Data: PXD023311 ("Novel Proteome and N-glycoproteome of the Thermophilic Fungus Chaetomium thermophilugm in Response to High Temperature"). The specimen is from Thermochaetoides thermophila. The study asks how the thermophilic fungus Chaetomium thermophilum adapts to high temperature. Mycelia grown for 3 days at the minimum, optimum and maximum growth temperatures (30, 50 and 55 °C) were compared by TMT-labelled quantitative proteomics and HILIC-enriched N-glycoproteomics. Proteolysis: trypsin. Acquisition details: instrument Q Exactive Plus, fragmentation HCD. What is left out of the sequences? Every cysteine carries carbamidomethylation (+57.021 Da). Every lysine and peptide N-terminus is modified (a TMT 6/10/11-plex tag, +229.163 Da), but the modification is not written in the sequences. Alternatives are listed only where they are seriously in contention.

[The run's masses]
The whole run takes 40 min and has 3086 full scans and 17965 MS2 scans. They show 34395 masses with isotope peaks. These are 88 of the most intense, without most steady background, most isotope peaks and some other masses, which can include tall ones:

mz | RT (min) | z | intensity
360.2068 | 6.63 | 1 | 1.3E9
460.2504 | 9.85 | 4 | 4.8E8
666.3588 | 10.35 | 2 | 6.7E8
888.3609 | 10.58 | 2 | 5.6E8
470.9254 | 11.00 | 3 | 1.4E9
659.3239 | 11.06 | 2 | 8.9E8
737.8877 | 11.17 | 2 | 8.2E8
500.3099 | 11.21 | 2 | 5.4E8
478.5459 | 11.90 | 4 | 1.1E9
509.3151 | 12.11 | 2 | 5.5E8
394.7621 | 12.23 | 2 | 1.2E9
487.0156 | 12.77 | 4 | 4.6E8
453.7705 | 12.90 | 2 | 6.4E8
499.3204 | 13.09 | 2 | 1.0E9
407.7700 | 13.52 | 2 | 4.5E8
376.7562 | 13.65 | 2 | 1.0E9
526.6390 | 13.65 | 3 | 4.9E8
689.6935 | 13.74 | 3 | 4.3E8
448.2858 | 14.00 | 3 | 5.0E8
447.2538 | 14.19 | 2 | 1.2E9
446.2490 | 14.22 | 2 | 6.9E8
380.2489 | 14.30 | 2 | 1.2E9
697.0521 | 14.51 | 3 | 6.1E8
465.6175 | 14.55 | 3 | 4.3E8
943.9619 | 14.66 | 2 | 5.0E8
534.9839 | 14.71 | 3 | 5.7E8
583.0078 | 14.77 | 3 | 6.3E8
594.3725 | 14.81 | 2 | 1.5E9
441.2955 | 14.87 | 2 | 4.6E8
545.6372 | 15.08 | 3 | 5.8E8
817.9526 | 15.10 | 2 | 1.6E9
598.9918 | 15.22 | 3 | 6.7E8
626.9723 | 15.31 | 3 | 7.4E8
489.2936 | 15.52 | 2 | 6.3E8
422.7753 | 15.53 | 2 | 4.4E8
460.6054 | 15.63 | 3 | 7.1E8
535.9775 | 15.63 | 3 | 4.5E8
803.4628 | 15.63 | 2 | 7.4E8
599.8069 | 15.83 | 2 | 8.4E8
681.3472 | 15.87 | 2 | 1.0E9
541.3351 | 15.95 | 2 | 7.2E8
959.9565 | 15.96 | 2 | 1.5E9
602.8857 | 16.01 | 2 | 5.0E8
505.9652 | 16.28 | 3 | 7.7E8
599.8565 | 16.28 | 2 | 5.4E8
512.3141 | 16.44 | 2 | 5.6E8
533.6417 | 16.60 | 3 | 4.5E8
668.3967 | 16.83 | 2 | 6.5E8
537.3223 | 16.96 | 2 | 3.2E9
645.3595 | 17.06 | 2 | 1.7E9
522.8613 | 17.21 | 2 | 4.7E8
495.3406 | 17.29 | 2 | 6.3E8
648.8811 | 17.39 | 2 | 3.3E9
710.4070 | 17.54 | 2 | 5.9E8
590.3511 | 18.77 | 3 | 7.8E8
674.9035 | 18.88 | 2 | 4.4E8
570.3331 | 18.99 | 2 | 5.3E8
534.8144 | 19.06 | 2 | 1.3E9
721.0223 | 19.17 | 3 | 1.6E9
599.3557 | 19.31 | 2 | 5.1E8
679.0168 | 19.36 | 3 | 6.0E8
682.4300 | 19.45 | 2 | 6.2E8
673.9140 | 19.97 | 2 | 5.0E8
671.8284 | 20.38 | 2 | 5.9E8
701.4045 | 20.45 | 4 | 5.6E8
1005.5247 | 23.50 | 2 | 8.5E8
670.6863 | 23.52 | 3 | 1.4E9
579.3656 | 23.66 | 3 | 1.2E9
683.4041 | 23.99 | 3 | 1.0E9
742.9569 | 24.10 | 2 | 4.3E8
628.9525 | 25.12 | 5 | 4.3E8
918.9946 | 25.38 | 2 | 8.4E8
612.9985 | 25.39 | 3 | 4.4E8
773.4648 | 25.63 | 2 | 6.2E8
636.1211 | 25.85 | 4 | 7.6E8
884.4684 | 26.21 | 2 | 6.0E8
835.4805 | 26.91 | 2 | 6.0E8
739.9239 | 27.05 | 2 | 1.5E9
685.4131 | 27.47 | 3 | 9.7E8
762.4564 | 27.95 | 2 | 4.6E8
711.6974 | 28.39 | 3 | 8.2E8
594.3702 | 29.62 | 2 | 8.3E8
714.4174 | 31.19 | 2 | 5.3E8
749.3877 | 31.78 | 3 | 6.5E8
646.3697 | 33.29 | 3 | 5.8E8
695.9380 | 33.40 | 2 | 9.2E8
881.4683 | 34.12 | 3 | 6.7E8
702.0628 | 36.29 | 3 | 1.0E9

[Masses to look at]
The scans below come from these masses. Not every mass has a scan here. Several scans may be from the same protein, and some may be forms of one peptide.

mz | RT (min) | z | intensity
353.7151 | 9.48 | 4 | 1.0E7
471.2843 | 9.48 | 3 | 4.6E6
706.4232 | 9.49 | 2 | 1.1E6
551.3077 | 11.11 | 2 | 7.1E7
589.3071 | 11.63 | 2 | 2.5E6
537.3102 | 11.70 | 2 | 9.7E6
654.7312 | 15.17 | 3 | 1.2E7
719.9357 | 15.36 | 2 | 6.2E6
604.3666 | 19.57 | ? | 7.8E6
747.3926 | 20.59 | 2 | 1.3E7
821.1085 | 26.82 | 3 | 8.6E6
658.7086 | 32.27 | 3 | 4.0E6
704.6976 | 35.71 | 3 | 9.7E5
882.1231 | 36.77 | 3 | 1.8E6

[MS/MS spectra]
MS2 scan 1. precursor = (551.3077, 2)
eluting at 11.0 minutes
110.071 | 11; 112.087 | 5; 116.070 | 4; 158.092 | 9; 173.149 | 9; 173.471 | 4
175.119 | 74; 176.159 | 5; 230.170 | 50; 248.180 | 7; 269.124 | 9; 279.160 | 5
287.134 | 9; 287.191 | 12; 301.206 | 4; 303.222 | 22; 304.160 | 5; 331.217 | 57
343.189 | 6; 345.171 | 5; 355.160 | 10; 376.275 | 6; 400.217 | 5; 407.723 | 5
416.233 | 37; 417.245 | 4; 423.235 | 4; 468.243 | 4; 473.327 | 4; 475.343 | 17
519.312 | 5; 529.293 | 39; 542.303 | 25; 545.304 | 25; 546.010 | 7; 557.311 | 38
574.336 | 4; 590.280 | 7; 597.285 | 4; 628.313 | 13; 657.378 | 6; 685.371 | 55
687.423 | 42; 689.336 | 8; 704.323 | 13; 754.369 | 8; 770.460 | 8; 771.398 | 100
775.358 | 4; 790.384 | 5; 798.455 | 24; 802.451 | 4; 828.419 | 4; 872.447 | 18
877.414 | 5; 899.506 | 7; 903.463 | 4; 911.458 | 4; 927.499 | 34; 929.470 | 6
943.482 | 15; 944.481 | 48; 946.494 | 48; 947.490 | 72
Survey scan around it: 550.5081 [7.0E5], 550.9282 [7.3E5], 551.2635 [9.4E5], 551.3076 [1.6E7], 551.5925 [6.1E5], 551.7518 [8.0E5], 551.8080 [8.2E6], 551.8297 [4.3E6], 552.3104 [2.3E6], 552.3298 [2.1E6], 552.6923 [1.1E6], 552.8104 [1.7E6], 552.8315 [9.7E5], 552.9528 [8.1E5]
Peak identities:
ion	m/z
y6	771.40
y1	175.12
b1	331.22
b4	685.37
intact tag	230.17
b3	557.31
b6	927.50
y4	545.30
prec-H2O²⁺	542.30
b5	798.46
a1	303.22
PEQ internal	355.16
y1-NH3	158.09
y2-NH3	287.13
a5	770.46
y6-NH3	754.37
a6	899.51
a4	657.38
y3-NH3	400.22
imm R-NH3	112.09
y2	304.16
PEQL internal	468.24
PEQLE internal	597.29
y3	417.25
Putative peptide: TPEQLER
Match confidence: firm
Close rivals: none in contention
Source protein: cAMP-dependent protein kinase regulatory subunit (CTHT_0052350, G0SDM9, Chaetomium thermophilum)

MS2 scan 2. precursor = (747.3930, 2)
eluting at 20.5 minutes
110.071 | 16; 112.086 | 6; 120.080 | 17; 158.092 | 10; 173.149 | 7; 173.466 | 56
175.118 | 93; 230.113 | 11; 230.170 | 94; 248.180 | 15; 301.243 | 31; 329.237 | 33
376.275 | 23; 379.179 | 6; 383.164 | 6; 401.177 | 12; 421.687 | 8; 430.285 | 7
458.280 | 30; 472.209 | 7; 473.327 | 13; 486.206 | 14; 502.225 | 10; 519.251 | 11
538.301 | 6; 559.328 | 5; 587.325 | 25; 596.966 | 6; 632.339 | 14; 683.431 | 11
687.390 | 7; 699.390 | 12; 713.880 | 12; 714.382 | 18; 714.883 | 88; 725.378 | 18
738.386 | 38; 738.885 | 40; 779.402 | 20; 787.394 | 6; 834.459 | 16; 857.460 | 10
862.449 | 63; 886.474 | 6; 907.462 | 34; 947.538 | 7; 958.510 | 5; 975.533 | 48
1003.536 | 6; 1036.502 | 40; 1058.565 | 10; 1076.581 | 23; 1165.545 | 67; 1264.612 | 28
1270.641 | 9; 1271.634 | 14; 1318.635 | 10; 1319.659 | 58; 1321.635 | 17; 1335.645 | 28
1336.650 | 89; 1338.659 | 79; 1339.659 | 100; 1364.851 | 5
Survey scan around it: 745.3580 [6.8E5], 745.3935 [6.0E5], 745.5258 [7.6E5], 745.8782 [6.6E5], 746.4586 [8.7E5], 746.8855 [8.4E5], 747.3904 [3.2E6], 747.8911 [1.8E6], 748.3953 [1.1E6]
Peak identities:
ion	m/z
intact tag	230.17
y1	175.12
y9	1165.55
b5	862.45
b9	1319.66
b6	975.53
y8	1036.50
prec-NH3²⁺	738.89
prec-H2O²⁺	738.39
y7	907.46
b1	329.24
a1	301.24
b2	458.28
b3	587.33
b7	1076.58
y6	779.40
imm F	120.08
a5	834.46
y5	632.34
y3-NH3	401.18
TQ internal	230.11
y4	519.25
y4-NH3	502.23
y1-NH3	158.09
b7-H2O	1058.57
a2	430.29
a6	947.54
imm R-NH3	112.09
b6-NH3	958.51
a3	559.33
Putative peptide: VEEQFLTQDR
Match confidence: firm
Close rivals: none in contention
Source protein: 26S proteasome regulatory subunit-like protein (CTHT_0044010, G0S8Z7, Chaetomium thermophilum)

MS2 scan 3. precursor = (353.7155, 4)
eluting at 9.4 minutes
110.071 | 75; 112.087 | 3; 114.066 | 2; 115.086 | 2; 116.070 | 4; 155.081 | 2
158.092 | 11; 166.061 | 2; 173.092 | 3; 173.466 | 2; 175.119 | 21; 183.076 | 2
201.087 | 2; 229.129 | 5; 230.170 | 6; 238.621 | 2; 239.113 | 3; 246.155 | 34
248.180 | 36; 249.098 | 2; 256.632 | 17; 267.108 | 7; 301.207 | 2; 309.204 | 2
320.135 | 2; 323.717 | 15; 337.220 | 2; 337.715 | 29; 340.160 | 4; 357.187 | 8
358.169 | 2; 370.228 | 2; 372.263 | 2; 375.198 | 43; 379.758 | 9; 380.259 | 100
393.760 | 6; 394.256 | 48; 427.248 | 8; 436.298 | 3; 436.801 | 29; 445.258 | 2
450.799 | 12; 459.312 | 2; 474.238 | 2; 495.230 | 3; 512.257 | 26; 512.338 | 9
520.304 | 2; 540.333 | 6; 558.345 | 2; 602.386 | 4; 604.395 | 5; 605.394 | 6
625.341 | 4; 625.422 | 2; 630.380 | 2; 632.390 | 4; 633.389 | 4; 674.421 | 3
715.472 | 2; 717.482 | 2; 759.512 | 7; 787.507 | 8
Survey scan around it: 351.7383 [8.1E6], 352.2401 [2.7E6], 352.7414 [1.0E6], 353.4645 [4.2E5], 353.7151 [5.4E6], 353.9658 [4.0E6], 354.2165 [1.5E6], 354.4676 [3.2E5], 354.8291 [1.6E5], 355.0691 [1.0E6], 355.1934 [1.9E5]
Peak identities:
ion	m/z
imm H	110.07
y3	375.20
y2	246.16
y4	512.26
y1	175.12
y4²⁺	256.63
b4²⁺	450.80
y1-NH3	158.09
y3-H2O	357.19
KAE-H2O internal	540.33
intact tag	230.17
y2-NH3	229.13
y4-NH3	495.23
imm R-NH3	112.09
y3-NH3	358.17
KAE internal	558.35
Putative peptide: LKAEHEAR
Match confidence: firm
Close rivals: none in contention
Source protein: Putative cell fusion protein (CTHT_0014600, G0S1S1, Chaetomium thermophilum)

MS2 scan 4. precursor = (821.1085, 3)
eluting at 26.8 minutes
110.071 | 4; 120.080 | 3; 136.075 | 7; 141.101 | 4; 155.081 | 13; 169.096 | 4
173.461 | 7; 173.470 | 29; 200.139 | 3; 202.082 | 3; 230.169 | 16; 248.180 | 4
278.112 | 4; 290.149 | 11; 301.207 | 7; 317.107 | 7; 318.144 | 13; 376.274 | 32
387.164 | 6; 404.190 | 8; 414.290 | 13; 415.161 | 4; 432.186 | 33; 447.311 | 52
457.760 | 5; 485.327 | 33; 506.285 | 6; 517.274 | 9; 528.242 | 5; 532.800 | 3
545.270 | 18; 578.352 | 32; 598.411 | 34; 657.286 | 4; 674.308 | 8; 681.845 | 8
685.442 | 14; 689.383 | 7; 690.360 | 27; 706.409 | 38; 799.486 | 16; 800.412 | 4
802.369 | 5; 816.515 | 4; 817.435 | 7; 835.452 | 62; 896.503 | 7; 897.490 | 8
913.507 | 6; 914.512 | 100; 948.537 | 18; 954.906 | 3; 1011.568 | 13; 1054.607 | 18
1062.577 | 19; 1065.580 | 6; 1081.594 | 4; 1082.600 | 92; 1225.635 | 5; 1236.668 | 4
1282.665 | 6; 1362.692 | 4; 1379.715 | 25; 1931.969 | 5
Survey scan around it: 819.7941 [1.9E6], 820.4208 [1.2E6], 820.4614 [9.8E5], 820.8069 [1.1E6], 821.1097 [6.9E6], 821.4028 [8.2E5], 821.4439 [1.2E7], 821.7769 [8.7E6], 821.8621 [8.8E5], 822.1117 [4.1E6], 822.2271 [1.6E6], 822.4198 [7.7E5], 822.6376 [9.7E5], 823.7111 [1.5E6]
Peak identities:
ion	m/z
b7	914.51
b9	1082.60
y5	835.45
y2	447.31
y4	706.41
b4	598.41
b3	485.33
PGYN internal	432.19
y3	578.35
y1	376.27
y10²⁺	690.36
y10	1379.72
y7	1062.58
PGYNI internal	545.27
y6	948.54
a9	1054.61
b6	799.49
intact tag	230.17
b5	685.44
b8	1011.57
b2	414.29
PG internal	155.08
PGY internal	318.14
b7-NH3	897.49
y10-NH3²⁺	681.85
PGYNIE internal	674.31
y5-H2O	817.44
y4-NH3	689.38
imm Y	136.08
SND internal	317.11
b1	301.21
b7-H2O	896.50
b9-NH3	1065.58
y9	1282.67
y8	1225.64
PA-CO internal	141.10
PA internal	169.10
YN internal	278.11
b11	1236.67
y10-NH3	1362.69
SN internal	202.08
Putative peptide: ALAISNDPAPGYNIEQMAK
Match confidence: firm
Close rivals: none in contention
Source protein: N(6)-L-threonylcarbamoyladenine synthase (CTHT_0067740, G0SGV8, Chaetomium thermophilum)

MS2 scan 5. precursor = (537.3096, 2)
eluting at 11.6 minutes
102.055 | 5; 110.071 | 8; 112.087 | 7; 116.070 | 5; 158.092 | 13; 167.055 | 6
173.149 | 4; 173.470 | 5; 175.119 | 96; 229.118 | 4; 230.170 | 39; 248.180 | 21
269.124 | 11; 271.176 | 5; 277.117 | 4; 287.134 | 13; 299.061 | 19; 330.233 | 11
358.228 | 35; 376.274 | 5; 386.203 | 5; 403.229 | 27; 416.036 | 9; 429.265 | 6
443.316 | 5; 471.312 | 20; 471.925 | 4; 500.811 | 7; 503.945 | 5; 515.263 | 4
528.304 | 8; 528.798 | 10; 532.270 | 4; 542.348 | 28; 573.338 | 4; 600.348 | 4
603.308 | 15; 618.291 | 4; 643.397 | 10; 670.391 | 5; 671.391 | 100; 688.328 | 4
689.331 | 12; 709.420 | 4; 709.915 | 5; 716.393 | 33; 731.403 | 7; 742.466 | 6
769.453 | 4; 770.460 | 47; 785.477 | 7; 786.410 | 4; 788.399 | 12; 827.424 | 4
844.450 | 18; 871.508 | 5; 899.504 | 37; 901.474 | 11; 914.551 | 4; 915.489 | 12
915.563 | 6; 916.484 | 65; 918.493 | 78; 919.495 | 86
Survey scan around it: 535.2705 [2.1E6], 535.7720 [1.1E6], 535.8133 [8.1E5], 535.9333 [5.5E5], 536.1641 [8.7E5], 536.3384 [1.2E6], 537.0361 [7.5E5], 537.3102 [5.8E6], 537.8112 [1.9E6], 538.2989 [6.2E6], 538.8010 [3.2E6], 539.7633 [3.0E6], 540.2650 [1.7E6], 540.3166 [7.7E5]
Peak identities:
ion	m/z
b4	671.39
y1	175.12
b5	770.46
intact tag	230.17
b6	899.50
b1	358.23
y6	716.39
b3	542.35
y3	403.23
b2	471.31
y5	603.31
y2-NH3	287.13
y1-NH3	158.09
a1	330.23
prec-NH3²⁺	528.80
a4	643.40
prec-H2O²⁺	528.30
imm R-NH3	112.09
a5	742.47
y3-NH3	386.20
a6	871.51
imm E	102.06
a2	443.32
EV internal	229.12
y4	532.27
Putative peptide: QIAEVER
Match confidence: firm
Close rivals: none in contention
Source protein: Putative cell fusion protein (CTHT_0014600, G0S1S1, Chaetomium thermophilum)

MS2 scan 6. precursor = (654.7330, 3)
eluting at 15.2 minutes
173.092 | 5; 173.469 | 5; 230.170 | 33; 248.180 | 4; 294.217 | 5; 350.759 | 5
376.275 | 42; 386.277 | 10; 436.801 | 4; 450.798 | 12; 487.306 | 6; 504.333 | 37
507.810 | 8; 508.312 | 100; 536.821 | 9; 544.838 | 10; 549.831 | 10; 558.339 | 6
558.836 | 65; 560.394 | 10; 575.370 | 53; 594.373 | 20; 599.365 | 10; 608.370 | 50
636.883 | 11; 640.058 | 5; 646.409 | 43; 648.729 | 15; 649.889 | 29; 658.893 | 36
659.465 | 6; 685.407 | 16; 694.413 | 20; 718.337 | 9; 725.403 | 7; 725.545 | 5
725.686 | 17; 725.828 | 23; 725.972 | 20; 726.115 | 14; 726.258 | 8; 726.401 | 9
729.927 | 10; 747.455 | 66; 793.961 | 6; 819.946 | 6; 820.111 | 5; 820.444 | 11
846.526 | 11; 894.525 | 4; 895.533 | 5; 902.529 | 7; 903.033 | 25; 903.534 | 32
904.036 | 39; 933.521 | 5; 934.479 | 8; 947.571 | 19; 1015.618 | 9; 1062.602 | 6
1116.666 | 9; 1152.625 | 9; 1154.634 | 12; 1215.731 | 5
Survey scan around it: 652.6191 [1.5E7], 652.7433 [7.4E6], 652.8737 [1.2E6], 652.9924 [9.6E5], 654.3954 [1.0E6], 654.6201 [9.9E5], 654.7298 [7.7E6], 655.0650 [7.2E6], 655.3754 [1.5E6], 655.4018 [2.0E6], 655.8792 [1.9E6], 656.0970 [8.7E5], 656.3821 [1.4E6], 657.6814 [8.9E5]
Peak identities:
ion	m/z
b5²⁺	508.31
y5	747.46
b6²⁺	558.84
y3	575.37
b7²⁺	608.37
y4	646.41
y1	376.28
y2	504.33
b8²⁺	658.89
intact tag	230.17
b8-H2O²⁺	649.89
b9²⁺	694.41
y7	947.57
b9-H2O²⁺	685.41
prec-H2O³⁺	648.73
b4²⁺	450.80
y6	846.53
b10²⁺	729.93
b6-H2O²⁺	549.83
b3²⁺	386.28
b7-H2O²⁺	599.37
b5	1015.62
b6	1116.67
y2-NH3	487.31
y3-NH3	558.34
y8	1062.60
b11²⁺	793.96
b1²⁺	294.22
b7	1215.73
TA internal	173.09
b2²⁺	350.76
Putative peptide: KLAEDTVTAAQK
Match confidence: firm
Close rivals: none in contention
Source protein: Putative cell fusion protein (CTHT_0014600, G0S1S1, Chaetomium thermophilum)

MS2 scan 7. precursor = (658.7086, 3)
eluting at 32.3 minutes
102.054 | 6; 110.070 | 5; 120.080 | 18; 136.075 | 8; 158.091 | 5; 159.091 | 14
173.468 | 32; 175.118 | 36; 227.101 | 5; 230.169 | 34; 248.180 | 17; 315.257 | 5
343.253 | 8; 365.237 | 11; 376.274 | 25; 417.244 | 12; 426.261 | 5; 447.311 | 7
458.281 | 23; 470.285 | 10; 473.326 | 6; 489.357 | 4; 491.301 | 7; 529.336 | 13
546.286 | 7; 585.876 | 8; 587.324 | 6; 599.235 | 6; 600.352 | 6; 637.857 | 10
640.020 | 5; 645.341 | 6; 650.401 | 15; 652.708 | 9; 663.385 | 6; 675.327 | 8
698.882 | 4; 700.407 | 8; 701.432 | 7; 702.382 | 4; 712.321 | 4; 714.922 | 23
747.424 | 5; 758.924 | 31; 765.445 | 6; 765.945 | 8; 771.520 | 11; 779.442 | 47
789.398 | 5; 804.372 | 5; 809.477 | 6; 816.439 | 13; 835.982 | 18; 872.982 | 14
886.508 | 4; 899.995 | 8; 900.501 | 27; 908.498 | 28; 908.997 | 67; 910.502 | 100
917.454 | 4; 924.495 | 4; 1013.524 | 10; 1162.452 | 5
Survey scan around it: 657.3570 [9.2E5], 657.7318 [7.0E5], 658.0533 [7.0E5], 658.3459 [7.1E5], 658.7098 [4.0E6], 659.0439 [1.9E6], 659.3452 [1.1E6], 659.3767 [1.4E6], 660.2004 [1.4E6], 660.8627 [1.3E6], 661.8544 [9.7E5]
Peak identities:
ion	m/z
b9²⁺	779.44
y1	175.12
intact tag	230.17
y10²⁺	758.92
b11²⁺	900.50
b2	458.28
b8²⁺	714.92
b10²⁺	835.98
b7²⁺	650.40
b5²⁺	529.34
y11²⁺	816.44
y3	417.24
y8²⁺	637.86
prec-H2O³⁺	652.71
b6²⁺	585.88
b4	700.41
y5	675.33
b1	343.25
y4	546.29
imm E	102.05
a1	315.26
y1-NH3	158.09
y6	804.37
y7	917.45
y9²⁺	702.38
Putative peptide: LDLEKLEEELER
Match confidence: firm
Close rivals: none in contention
Source protein: Uncharacterized protein (CTHT_0052270, G0SDM1, Chaetomium thermophilum)

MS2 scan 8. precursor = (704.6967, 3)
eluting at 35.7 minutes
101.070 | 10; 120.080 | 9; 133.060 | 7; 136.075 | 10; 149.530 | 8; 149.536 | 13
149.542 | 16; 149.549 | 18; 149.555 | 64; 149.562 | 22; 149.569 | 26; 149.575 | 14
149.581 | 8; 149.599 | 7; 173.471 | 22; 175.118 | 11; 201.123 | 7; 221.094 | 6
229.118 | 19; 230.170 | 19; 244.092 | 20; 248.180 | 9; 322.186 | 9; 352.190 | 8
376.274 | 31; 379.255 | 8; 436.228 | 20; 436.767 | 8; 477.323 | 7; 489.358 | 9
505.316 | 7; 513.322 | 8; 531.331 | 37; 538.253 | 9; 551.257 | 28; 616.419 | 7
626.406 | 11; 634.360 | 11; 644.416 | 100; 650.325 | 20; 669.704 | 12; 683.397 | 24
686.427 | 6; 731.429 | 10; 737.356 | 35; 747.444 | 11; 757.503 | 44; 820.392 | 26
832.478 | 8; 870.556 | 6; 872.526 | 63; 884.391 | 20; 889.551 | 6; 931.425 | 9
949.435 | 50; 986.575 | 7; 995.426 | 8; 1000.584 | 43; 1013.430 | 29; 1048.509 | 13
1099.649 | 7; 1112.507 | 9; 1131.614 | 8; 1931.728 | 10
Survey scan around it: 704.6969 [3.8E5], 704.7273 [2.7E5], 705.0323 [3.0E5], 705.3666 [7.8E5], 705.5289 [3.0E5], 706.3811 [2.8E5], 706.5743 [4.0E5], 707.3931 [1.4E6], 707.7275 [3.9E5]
Peak identities:
ion	m/z
b4	644.42
b6	872.53
y8-CH4SO	949.44
b5	757.50
b7	1000.58
b3	531.33
y6	737.36
y8	1013.43
y4	551.26
y7-CH4SO	820.39
y5	650.33
y3	436.23
y7	884.39
DQ internal	244.09
intact tag	230.17
LD internal	229.12
y9-CH4SO	1048.51
b4-H2O	626.41
y1	175.12
imm Q	101.07
imm F	120.08
y9	1112.51
y2	322.19
b3-H2O	513.32
y8-H2O	995.43
LD-CO internal	201.12
b8	1099.65
a4	616.42
Putative peptide: VTTLLDQVEM(ox)SVDNFR
Match confidence: firm
Close rivals: none in contention
Source protein: Putative cell fusion protein (CTHT_0014600, G0S1S1, Chaetomium thermophilum)

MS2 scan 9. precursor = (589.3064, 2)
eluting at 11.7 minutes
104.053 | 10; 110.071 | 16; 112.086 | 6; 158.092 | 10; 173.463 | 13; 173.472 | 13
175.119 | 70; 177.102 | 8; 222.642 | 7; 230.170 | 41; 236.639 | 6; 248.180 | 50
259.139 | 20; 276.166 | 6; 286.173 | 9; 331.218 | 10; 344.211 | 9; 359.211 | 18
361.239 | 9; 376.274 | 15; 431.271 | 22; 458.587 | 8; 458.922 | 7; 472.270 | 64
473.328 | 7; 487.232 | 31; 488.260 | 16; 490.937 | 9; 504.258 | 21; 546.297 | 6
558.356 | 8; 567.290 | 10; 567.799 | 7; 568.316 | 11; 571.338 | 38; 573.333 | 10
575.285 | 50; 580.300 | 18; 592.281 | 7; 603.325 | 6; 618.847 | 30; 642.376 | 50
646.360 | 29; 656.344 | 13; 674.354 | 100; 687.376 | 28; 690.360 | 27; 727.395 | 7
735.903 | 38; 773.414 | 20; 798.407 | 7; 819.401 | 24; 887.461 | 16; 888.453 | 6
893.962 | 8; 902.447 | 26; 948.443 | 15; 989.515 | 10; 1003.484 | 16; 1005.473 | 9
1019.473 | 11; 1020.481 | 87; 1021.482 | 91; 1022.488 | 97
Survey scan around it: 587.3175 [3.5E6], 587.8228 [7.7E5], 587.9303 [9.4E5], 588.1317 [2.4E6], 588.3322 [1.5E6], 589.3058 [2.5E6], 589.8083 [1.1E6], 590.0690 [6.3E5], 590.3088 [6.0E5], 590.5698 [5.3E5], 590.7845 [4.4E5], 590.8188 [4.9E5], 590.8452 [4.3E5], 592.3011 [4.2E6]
Peak identities:
ion	m/z
b4	674.35
y1	175.12
b3	575.29
intact tag	230.17
y4-NH3	487.23
a4	646.36
y6	690.36
b6	902.45
y7	819.40
y4	504.26
y2-NH3	259.14
b1	359.21
prec-H2O²⁺	580.30
b7	1003.48
b2	488.26
b4-H2O	656.34
a1	331.22
y1-NH3	158.09
imm M	104.05
y2	276.17
y5	603.33
imm R-NH3	112.09
Putative peptide: EESVPMTR
Match confidence: firm
Close rivals: none in contention
Source protein: Nucleoporin NUP84 (NUP84, G0SER9, Chaetomium thermophilum)

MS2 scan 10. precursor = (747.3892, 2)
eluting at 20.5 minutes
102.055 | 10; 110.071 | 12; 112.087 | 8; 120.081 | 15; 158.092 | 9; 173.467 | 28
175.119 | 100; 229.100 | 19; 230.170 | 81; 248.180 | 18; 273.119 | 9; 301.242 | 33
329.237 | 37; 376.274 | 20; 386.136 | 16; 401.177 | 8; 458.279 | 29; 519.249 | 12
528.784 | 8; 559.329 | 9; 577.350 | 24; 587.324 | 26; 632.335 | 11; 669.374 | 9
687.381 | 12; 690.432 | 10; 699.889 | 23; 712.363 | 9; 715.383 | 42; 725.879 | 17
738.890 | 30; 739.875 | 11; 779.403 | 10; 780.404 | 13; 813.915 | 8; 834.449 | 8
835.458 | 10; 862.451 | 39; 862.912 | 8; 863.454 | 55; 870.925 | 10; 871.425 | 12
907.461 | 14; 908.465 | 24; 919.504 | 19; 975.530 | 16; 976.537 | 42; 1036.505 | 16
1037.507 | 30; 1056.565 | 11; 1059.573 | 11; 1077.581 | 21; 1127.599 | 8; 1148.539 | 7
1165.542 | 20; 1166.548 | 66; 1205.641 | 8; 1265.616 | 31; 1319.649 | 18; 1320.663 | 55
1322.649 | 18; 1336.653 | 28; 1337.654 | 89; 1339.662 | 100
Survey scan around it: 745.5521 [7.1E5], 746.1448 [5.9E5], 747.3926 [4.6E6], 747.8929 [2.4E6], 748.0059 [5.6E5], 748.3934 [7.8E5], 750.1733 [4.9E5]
The same precursor as scan 2 and at about the same time. The peaks in common include scan 2's b9, y1, y4, y5, y6, y7, y8 and y9.
Peak identities:
ion	m/z
y1	175.12
intact tag	230.17
b4	715.38
b5	862.45
b1	329.24
a1	301.24
b2	458.28
b3	587.32
y9	1165.54
b9	1319.65
y8	1036.51
b6	975.53
imm F	120.08
y7	907.46
a4	687.38
y4	519.25
y5	632.34
imm E	102.06
y6	779.40
a3	559.33
y1-NH3	158.09
y2-NH3	273.12
imm R-NH3	112.09
y3-NH3	401.18
a5	834.45
Putative peptide: VEEQFLTQDR
Match confidence: firm
Close rivals: none in contention
Source protein: 26S proteasome regulatory subunit-like protein (CTHT_0044010, G0S8Z7, Chaetomium thermophilum)

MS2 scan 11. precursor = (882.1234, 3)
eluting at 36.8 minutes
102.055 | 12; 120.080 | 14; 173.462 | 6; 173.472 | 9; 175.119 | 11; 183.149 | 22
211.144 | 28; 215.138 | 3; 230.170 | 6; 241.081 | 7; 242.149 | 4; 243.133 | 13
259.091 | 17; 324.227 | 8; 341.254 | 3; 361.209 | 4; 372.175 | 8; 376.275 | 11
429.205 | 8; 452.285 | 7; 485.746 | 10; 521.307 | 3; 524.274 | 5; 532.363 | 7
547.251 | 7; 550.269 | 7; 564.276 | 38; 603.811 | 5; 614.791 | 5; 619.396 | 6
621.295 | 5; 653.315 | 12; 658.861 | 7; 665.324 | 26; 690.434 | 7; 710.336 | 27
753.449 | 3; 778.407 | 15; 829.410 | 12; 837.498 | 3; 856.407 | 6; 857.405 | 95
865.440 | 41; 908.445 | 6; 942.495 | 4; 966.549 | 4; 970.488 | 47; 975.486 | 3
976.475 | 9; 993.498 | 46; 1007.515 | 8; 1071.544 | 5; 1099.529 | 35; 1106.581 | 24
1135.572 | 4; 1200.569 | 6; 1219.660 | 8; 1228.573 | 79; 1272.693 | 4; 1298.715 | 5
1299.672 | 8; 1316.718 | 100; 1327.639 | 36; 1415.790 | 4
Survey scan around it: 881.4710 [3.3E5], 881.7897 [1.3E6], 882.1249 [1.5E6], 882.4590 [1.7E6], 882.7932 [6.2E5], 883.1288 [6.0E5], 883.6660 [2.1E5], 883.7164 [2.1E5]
Peak identities:
ion	m/z
y11	1316.72
b5	857.41
b8	1228.57
b6	970.49
y8	993.50
y7	865.44
y4	564.28
b9	1327.64
b7	1099.53
PL internal	211.14
b4	710.34
y5	665.32
y9	1106.58
PL-CO internal	183.15
EE internal	259.09
y6	778.41
imm F	120.08
LE internal	243.13
imm E	102.06
b3	653.32
a5	829.41
y1	175.12
y8-NH3	976.48
PLL internal	324.23
y10	1219.66
LEE internal	372.18
y11²⁺	658.86
PLLQ internal	452.29
y4-NH3	547.25
EE-H2O internal	241.08
intact tag	230.17
b2	524.27
y11-H2O	1298.72
b1	361.21
LQ internal	242.15
a6	942.50
y12	1415.79
LT internal	215.14
y8-H2O	975.49
Putative peptide: MYEGFLEEVPLLQSLTPYER selected as M+1
Match confidence: firm
Close rivals: none in contention
Source protein: cAMP-dependent protein kinase regulatory subunit (CTHT_0052350, G0SDM9, Chaetomium thermophilum)

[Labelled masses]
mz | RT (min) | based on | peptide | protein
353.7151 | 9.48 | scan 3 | LKAEHEAR | Putative cell fusion protein (G0S1S1)
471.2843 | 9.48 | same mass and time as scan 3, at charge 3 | LKAEHEAR | Putative cell fusion protein (G0S1S1)
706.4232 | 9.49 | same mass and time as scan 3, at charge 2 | LKAEHEAR | Putative cell fusion protein (G0S1S1)
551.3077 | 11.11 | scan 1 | TPEQLER | cAMP-dependent protein kinase regulatory subunit (G0SDM9)
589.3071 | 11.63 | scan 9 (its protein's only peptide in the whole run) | EESVPMTR | NUP84 (rests on one peptide)
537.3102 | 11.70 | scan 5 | QIAEVER | Putative cell fusion protein (G0S1S1)
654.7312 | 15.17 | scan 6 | KLAEDTVTAAQK | Putative cell fusion protein (G0S1S1)
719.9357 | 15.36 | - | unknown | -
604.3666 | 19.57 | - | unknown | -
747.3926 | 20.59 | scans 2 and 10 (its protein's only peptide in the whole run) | VEEQFLTQDR | 26S proteasome regulatory subunit-like protein (G0S8Z7) (rests on one peptide)
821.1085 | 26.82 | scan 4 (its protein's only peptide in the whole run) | ALAISNDPAPGYNIEQMAK | N(6)-L-threonylcarbamoyladenine synthase (G0SGV8) (rests on one peptide)
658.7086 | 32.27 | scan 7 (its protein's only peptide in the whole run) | LDLEKLEEELER | Uncharacterized protein (G0SDM1) (rests on one peptide)
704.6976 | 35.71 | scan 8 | VTTLLDQVEM(ox)SVDNFR | Putative cell fusion protein (G0S1S1)
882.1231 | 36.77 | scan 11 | MYEGFLEEVPLLQSLTPYER selected as M+1 | cAMP-dependent protein kinase regulatory subunit (G0SDM9)

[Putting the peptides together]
- Scans 1 and 11: 2 peptides of cAMP-dependent protein kinase regulatory subunit (CTHT_0052350, G0SDM9, Chaetomium thermophilum). These scans cover residues 116-122 and 254-273 of its 392 residues.
- Scans 3, 5, 6 and 8: 4 peptides of Putative cell fusion protein (CTHT_0014600, G0S1S1, Chaetomium thermophilum). These scans cover residues 770-776, 851-862, 972-979 and 1349-1364 of its 1512 residues.